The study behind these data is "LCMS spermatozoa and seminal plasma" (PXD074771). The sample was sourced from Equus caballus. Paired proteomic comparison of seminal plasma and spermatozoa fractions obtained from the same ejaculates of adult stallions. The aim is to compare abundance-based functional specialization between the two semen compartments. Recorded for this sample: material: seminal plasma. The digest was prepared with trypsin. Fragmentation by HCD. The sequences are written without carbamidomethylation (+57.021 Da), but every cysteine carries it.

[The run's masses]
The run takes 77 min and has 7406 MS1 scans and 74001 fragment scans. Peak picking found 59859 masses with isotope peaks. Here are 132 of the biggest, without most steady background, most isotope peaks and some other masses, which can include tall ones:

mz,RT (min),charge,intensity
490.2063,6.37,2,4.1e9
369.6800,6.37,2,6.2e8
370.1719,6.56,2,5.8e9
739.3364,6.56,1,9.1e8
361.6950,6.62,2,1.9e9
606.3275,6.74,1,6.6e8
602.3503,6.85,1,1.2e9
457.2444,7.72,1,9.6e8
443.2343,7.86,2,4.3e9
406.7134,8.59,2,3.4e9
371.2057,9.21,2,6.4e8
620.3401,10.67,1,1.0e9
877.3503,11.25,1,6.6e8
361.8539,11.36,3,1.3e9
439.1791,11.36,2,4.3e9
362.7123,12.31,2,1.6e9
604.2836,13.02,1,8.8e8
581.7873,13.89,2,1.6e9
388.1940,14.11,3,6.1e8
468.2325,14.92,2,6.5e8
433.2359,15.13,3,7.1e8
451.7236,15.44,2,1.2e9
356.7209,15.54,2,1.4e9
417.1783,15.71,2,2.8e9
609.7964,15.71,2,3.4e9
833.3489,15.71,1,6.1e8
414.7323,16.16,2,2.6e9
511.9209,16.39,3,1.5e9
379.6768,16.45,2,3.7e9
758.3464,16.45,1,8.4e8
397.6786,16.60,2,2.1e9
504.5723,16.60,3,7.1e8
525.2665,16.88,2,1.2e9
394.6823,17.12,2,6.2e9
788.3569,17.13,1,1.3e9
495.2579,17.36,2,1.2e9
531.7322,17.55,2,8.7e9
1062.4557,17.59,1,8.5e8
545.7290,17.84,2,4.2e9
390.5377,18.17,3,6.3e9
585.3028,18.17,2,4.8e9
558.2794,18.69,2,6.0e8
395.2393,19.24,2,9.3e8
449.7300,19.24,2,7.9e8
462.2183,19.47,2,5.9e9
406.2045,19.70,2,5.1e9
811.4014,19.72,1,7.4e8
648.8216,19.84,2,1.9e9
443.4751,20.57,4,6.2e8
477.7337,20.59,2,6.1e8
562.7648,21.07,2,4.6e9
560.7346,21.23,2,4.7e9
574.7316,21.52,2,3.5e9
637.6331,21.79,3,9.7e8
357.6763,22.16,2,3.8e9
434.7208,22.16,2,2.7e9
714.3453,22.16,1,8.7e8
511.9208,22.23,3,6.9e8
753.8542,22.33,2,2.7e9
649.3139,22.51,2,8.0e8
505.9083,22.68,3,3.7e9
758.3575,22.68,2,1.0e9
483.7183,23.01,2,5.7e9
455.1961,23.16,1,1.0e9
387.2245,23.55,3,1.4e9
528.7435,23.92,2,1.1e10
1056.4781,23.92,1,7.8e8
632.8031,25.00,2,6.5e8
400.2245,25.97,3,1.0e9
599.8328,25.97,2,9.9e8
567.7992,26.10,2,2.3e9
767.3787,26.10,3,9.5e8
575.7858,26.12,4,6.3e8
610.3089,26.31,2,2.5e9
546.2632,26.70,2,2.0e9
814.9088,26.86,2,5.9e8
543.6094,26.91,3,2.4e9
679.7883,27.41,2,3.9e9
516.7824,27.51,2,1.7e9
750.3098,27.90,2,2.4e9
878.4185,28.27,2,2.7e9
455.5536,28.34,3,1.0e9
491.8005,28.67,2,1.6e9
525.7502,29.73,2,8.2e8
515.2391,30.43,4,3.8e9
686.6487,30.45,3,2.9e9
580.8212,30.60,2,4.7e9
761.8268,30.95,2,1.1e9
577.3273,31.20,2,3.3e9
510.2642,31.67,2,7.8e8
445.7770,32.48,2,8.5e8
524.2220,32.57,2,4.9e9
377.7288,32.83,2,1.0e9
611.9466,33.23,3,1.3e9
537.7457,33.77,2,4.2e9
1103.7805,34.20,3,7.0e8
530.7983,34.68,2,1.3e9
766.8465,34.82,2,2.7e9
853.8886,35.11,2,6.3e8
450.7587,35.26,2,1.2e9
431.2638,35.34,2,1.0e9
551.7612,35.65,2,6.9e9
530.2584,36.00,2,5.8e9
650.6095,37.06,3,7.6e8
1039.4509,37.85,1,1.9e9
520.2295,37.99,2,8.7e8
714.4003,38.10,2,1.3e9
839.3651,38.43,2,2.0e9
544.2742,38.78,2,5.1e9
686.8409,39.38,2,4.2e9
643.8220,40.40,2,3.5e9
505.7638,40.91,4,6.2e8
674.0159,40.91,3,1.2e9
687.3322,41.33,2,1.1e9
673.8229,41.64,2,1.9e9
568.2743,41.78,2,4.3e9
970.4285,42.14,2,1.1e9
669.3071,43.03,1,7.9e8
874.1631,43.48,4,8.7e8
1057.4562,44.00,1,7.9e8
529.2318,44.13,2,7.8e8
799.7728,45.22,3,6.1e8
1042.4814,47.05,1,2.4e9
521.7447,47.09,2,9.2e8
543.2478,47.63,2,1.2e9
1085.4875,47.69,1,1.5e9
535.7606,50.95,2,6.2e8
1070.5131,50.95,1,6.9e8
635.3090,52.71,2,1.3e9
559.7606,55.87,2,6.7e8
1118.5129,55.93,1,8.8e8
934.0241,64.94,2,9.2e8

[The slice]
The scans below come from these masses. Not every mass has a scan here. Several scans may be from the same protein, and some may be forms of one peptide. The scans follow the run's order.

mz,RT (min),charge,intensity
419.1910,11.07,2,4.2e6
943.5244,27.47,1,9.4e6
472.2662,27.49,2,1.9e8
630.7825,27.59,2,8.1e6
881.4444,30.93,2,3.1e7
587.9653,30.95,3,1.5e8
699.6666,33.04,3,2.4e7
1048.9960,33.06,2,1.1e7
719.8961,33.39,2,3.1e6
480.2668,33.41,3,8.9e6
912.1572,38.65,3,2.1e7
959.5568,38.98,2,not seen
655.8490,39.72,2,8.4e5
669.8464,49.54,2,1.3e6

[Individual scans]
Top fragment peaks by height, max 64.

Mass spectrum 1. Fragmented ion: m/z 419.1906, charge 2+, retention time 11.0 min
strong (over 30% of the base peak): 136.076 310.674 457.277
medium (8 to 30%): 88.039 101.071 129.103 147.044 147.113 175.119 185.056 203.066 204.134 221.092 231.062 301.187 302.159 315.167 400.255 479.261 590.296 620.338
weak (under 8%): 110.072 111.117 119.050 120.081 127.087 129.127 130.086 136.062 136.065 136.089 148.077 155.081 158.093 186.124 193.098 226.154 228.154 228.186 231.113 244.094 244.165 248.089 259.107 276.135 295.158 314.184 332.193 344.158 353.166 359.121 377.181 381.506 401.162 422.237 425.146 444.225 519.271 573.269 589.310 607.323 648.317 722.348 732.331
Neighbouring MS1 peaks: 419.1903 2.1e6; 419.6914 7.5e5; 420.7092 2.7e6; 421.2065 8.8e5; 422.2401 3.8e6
Peak assignments: y4+ = 479.261; a1+ = 88.039; y2+ = 204.134; y3-NH3+ = 315.167; a2+ = 203.066; y5-NH3+ = 590.296; Imm-Q = 101.071; y1-H2O+ = 129.103; b2+ = 231.062; y1+ = 147.113; y5+ = 607.323; y3+ = 332.193; y1-NH3+ = 130.086; y3-H2O+ = 314.184; Imm-F = 120.081; b3+ = 359.121; y2-H2O+ = 186.124; y6+ = 722.348; y6-NH3++ = 353.166
Peptide matches:
* DDQFQGK: 0.99
Source protein: Lipocalin 2 (LCN2, A0A9L0SLH9)

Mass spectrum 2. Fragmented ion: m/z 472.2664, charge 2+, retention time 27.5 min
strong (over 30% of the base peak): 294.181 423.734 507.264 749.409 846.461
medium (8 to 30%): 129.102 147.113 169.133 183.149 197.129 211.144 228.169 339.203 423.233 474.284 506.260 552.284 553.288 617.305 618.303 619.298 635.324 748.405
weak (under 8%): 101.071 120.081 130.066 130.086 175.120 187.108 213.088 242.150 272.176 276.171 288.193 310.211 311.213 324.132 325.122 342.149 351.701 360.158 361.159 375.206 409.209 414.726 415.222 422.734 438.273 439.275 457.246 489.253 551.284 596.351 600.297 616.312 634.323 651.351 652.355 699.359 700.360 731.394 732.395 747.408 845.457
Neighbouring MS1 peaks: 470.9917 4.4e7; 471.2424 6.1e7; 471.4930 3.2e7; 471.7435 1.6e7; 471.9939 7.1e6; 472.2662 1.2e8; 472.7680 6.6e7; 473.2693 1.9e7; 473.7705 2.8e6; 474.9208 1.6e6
Peak assignments: y2+ = 294.181; int(PLQ) = 339.203; y4+ = 506.260; y1-H2O+ = 129.102; a2+ = 169.133; y1+ = 147.113; b2+ = 197.129; Imm-Q = 101.071; int(PLQPD) = 551.284; Imm-F = 120.081; y1-NH3+ = 130.086; b4+ = 438.273; y5+ = 634.323; y6+ = 747.408; y2-H2O+ = 276.171; y5-H2O+ = 616.312; y3+ = 409.209; int(PDF) = 360.158; y7++ = 422.734; b3+ = 310.211
Peptide matches:
* VPLQPDFK: 0.99
Source protein: Lipocalin 2 (LCN2, A0A9L0SLH9)

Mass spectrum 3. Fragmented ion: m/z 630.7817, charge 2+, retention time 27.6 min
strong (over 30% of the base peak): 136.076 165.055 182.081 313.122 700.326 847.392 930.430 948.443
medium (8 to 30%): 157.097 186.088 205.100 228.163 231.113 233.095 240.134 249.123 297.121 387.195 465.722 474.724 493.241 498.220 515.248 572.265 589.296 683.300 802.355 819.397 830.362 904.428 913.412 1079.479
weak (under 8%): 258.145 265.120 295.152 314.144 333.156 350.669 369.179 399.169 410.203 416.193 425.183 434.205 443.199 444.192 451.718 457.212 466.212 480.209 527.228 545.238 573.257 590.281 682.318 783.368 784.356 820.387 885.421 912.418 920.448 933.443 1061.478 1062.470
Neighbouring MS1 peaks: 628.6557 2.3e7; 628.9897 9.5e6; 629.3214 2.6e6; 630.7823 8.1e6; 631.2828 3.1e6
Peak assignments: y1+ = 182.081; Imm-Y = 136.076; b8-H2O+ = 930.430; y2+ = 313.122; b8+ = 948.443; b6+ = 700.326; b7+ = 847.392; int(TM-CO) = 205.100; b6-NH3+ = 683.300; int(TM) = 233.095; int(FT-H2O) = 231.113; b8++ = 474.724; int(QG) = 186.088; b9+ = 1079.479; b5+ = 572.265; b4+ = 515.248; b2-H2O+ = 240.134; b8-H2O++ = 465.722; b7-NH3+ = 830.362; b3+ = 387.195; a7+ = 819.397; int(FT) = 249.123; b4-NH3+ = 498.220; b6++ = 350.669; b9-NH3+ = 1062.470; a8+ = 920.448; b8-NH3++ = 466.212; int(QGQ) = 314.144; b3-H2O+ = 369.179; int(GQF) = 333.156; b6-H2O+ = 682.318; int(GQFT) = 434.205; b9-H2O+ = 1061.478; b2+ = 258.145
Peptide matches:
* KEEQGQFTMY: 0.99
Source protein: Lipocalin 2 (LCN2, A0A9L0SLH9)

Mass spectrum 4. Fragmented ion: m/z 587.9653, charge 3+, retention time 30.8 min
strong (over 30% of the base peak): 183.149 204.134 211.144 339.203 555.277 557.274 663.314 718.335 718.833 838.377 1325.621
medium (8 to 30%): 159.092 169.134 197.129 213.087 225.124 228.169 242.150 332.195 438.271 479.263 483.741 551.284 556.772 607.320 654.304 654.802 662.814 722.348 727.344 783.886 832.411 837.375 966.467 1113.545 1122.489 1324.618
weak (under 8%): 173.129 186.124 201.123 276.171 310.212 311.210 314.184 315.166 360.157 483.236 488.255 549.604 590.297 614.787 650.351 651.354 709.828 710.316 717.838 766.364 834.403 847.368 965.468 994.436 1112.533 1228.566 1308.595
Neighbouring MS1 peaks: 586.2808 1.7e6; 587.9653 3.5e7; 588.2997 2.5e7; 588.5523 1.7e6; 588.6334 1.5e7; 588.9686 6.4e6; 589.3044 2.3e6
Against scan 2, the neutral mass is about 818.36 Da heavier. The peaks in common include scan 2's b2+, b3+ and b4+. Shifted by that mass: scan 2's y1+ to 965.468 (y8+ here), y2+ to 1112.533 (y9+ here), y4+ to 1324.618 (y11+ here).
Peak assignments: y12-NH3++ iso1 = 718.833; int(PLQ) = 339.203; y12-NH3++ = 718.335; y2+ = 204.134; y7+ = 837.375; y11++ = 662.814; a2+ = 169.134; b2+ = 197.129; y9++ = 556.772; y11+ = 1324.618; b4+ = 438.271; y6+ = 722.348; y5+ = 607.320; y3+ = 332.195; int(PLQPD) = 551.284; y11-NH3++ iso1 = 654.802; y4+ = 479.263; y8+ iso1 = 966.467; y11-NH3++ = 654.304; y8+ = 965.468; y3-NH3+ = 315.166; y3-H2O+ = 314.184; y12-H2O++ = 717.838; y5-NH3+ = 590.297; int(PDF) = 360.157; b6+ = 650.351; y2-H2O+ = 186.124; y8++ = 483.236; b3+ = 310.212; y9+ = 1112.533
Peptide matches:
* VPLQPDFKDDQFQGK: 0.99
Source protein: Lipocalin 2 (LCN2, A0A9L0SLH9)

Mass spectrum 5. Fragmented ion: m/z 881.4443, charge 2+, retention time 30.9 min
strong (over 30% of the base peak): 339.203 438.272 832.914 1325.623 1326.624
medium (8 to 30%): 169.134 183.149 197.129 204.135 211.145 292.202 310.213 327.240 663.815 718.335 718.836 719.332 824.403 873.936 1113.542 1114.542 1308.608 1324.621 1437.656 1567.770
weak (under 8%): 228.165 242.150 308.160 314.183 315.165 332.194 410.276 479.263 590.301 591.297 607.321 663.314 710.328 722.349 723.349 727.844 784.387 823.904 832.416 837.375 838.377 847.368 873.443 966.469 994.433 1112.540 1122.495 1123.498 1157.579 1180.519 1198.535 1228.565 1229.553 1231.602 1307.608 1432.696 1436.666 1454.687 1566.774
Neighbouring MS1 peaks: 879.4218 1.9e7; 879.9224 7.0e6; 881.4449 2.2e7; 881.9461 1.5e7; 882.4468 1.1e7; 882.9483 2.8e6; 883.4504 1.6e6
Same neutral mass as scan 4, in a different charge state and at about the same time. Shared peaks include scan 4's y2+, y3+, y4+, y5+, y6+, y7+, y9+ and y11+.
Peak assignments: int(PLQ) = 339.203; b4+ = 438.272; b2+ = 197.129; a2+ = 169.134; y2+ = 204.135; b3+ = 310.213; y11+ = 1324.621; y12-NH3++ = 718.335; b3-H2O+ = 292.202; y3+ = 332.194; a4+ = 410.276; y5+ = 607.321; y6+ = 722.349; y3-NH3+ = 315.165; y4+ = 479.263; y7+ = 837.375; y3-H2O+ = 314.183; y9+ = 1112.540
Peptide matches:
* VPLQPDFKDDQFQGK: 0.99
Source protein: Lipocalin 2 (LCN2, A0A9L0SLH9)

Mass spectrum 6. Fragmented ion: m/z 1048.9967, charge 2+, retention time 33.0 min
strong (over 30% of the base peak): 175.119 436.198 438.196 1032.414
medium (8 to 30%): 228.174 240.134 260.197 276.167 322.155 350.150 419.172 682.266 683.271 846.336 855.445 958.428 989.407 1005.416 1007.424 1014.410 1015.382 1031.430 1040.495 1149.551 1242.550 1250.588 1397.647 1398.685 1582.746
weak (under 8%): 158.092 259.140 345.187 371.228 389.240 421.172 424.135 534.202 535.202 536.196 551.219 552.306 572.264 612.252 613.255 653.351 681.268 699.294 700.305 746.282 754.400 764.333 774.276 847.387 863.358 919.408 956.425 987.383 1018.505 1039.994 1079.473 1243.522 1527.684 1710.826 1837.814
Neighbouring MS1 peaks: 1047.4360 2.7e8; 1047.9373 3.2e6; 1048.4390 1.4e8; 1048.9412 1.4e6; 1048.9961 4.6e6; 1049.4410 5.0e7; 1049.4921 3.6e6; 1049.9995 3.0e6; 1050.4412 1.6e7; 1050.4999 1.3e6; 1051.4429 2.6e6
Against scan 3, this peptide measures about 836.43 Da heavier. Recurring here: that scan's b5+, b7+ and b9+. Moved by the same mass: scan 3's y1+ to 1018.505 (y8+ here), y2+ to 1149.551 (y9+ here).
Peak assignments: y2+ = 260.197; y7+ = 855.445; precursor-NH3++ = 1040.495; y10+ = 1250.588; y11+ = 1397.647; y9+ = 1149.551; y13+ = 1582.746; b2-H2O+ = 240.134; b10+ = 1242.550; b7+ = 847.387; y3+ = 389.240; y8+ = 1018.505; y4+ = 552.306; precursor-H2O++ = 1039.994; b9+ = 1079.473; y6+ = 754.400; y5+ = 653.351; b10-NH3++ = 613.255; b5+ = 572.264; y3-H2O+ = 371.228; b15+ = 1837.814; b13-H2O++ = 764.333; y14+ = 1710.826; b13-H2O+ = 1527.684; b15++ = 919.408
Peptide matches:
* KEEQGQFTMYTTTYELK: 0.99
Source protein: Lipocalin 2 (LCN2, A0A9L0SLH9)

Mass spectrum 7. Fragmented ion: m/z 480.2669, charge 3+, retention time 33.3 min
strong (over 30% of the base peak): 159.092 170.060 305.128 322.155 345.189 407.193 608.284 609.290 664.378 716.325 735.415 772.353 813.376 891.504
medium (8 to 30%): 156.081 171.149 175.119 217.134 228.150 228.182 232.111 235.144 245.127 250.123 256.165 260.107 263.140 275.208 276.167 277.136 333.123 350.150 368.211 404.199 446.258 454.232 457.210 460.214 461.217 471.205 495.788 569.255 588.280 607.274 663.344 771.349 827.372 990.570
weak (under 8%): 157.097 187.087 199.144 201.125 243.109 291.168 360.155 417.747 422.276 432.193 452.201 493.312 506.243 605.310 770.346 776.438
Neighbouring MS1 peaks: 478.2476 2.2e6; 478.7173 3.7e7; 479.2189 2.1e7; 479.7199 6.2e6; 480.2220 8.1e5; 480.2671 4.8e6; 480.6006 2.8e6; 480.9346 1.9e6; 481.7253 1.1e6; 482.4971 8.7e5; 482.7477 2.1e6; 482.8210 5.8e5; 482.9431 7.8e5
Peak assignments: Imm-W = 159.092; a2+ = 322.155; y7+ = 735.415; y9+ = 891.504; y6+ = 664.378; b2+ = 350.150; y10+ = 990.570; y10++ = 495.788; y7++ = 368.211; y2+ = 275.208; int(VVG) = 256.165; y9++ = 446.258; y4+ = 493.312; y3+ = 422.276; int(AGN) = 243.109; y8++ = 417.747; b5+ = 605.310
Peptide matches:
* WYVVGVAGNAFKK: 0.99
Source protein: Lipocalin 2 (LCN2, A0A9L0SLH9)

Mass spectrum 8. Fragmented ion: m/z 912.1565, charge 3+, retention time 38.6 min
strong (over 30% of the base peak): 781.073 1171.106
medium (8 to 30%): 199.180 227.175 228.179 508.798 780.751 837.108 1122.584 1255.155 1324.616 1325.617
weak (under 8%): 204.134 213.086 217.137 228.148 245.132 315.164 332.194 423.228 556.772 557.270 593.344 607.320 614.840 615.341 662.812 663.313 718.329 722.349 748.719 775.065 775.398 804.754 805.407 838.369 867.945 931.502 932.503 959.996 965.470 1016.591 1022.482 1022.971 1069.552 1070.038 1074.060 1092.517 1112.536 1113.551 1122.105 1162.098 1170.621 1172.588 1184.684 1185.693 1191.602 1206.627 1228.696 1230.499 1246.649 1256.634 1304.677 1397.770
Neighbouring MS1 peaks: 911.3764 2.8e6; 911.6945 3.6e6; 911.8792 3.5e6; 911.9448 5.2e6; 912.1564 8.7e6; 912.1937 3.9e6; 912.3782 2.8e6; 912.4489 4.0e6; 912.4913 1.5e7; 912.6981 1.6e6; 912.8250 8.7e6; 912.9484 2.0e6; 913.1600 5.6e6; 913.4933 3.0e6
Relative to scan 4, the neutral mass is about 972.57 Da heavier. Shared peaks include that scan's y3+, y5+, y6+, y8+, y9+, y9++, y11+ and y11++.
Peak assignments: a2+ = 199.180; y11+ iso1 = 1325.617; b2+ = 227.175; y11+ = 1324.616; y11++ iso1 = 663.313; y6+ = 722.349; y2+ = 204.134; y11++ = 662.812; y5+ = 607.320; y9+ = 1112.536; y20-NH3++ = 1162.098; y9++ iso1 = 557.270; y9++ = 556.772; y8+ = 965.470; y3+ = 332.194; y12-NH3++ = 718.329; y3-NH3+ = 315.164
Peptide matches:
* LIPAPPLDRVPLQPDFKDDQFQGK: 0.90
Source protein: Lipocalin 2 (LCN2, A0A9L0SLH9)

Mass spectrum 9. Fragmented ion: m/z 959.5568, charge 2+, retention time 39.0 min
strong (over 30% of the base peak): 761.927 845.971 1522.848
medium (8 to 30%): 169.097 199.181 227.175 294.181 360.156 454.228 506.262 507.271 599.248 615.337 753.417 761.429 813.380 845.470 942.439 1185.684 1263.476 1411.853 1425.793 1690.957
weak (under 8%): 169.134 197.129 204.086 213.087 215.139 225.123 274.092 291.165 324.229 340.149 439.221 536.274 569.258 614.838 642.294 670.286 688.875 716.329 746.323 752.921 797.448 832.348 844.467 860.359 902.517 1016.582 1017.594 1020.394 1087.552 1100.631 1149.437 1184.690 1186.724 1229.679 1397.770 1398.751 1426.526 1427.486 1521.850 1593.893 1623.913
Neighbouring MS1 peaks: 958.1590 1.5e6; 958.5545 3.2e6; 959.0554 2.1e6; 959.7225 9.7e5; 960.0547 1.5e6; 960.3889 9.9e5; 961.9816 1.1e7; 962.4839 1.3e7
Peak assignments: y15++ iso1 = 845.971; y13++ iso1 = 761.927; y13+ iso1 = 1522.848; y4+ = 506.262; y13++ = 761.429; y2+ = 294.181; a2+ = 199.181; y15++ = 845.470; b2+ = 227.175; y13-NH3++ iso1 = 753.417; int(PDF) = 360.156; int(LQPD) = 454.228; y13+ = 1521.850; y13-NH3++ = 752.921; b3+ = 324.229
Peptide matches:
* LIPAPPLDRVPLQPDFK as its M+2 isotope: 0.45
* LIPAPPLDRVPLQ(deam)PDFK as its M+1 isotope: 0.25
Source protein: Lipocalin 2 (LCN2, A0A9L0SLH9), if the peptide is right

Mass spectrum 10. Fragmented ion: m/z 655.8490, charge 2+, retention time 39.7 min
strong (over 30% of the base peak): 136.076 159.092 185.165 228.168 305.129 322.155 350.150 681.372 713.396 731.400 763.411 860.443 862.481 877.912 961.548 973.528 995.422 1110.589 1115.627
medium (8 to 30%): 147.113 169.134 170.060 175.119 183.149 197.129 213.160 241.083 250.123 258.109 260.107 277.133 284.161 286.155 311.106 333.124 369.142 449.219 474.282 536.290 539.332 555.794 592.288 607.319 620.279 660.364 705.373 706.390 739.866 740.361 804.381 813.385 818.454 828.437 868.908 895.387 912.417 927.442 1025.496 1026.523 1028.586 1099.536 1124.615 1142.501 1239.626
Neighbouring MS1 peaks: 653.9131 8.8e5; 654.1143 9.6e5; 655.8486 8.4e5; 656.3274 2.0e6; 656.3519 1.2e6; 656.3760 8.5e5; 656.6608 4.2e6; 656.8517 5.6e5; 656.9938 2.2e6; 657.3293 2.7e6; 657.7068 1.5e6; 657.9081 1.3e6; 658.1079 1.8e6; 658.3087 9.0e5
Against scan 7, this peptide measures about 128.10 Da lighter. Recurring here: scan 7's b2+. Moved by the same mass: that scan's y2+ to 147.113 (y1+ here), y7+ to 607.319 (y6+ here), y9+ to 763.411 (y8+ here), y10+ to 862.481 (y9+ here).
Peak assignments: a2+ = 322.155; b2+ = 350.150; y8+ = 763.411; y9+ = 862.481; y10+ = 961.548; Imm-W = 159.092; Imm-Y = 136.076; y6+ = 607.319; b3+ = 449.219; y11+ = 1124.615; y7+ = 706.390; y1+ = 147.113
Peptide matches:
* WYVVGVAGNAFK: 0.99
Source protein: Lipocalin 2 (LCN2, A0A9L0SLH9)
Apparently also in the isolation window: RFDGSGPYDFLSSPPLGR/3 at m/z 656.66, with y1+ = 175.119; y5+ = 539.332; b6+ = 620.279; y7+ = 713.396; b9+ = 995.422

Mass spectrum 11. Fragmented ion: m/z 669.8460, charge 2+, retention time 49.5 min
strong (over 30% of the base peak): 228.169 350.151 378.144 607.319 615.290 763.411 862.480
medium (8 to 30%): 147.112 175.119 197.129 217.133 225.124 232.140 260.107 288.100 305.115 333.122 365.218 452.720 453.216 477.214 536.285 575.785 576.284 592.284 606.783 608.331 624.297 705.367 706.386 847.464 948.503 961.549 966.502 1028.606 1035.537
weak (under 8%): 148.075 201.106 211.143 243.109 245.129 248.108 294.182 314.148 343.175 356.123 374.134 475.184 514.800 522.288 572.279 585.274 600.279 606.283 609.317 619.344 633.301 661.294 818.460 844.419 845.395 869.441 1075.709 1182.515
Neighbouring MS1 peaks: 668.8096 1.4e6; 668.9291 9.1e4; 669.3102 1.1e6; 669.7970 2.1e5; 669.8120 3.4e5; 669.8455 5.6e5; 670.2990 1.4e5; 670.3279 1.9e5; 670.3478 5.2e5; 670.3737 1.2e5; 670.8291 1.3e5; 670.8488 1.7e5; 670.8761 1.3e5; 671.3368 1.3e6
Relative to scan 10, the neutral mass is about 27.99 Da heavier. Recurring here: that scan's y1+, y6+, y7+, y8+, y9+ and y10+. Shifted by that mass: that scan's b2+ to 378.144, b3+ to 477.214.
Peak assignments: b2+ = 378.144; y8+ = 763.411; b5-H2O+ = 615.290; y9+ = 862.480; a2+ = 350.151; y6+ = 607.319; b3+ = 477.214; y5+ = 536.285; b4+ = 576.284; y1+ = 147.112; y7+ = 706.386; y3+ = 365.218; y10+ = 961.549; y2+ = 294.182; b5+ = 633.301; int(AGNA) = 314.148; int(AGN) = 243.109
Peptide matches:
* (fo)-WYVVGVAGNAFK: 0.90
Source protein: Lipocalin 2 (LCN2, A0A9L0SLH9)

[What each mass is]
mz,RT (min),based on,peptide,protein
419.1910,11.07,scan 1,DDQFQGK,LCN2
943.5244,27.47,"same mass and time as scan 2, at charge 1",VPLQPDFK,LCN2
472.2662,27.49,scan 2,VPLQPDFK,LCN2
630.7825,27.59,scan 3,KEEQGQFTMY,LCN2
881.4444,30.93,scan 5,VPLQPDFKDDQFQGK,LCN2
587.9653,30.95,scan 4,VPLQPDFKDDQFQGK,LCN2
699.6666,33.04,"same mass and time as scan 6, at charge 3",KEEQGQFTMYTTTYELK,LCN2
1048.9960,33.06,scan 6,KEEQGQFTMYTTTYELK,LCN2
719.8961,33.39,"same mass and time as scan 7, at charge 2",WYVVGVAGNAFKK,LCN2
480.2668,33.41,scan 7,WYVVGVAGNAFKK,LCN2
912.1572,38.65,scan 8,LIPAPPLDRVPLQPDFKDDQFQGK,LCN2
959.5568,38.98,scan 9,LIPAPPLDRVPLQPDFK as its M+2 isotope (only a guess),"LCN2, if the peptide is right"
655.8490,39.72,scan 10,WYVVGVAGNAFK,LCN2
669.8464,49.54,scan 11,(fo)-WYVVGVAGNAFK,LCN2

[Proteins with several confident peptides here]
- Scans 1, 2, 3, 4, 5, 6, 7, 8, 10 and 11: 8 peptides of Lipocalin 2 (LCN2, A0A9L0SLH9). These scans cover residues 135-187 of its 307 residues. Scan 9 may belong here too.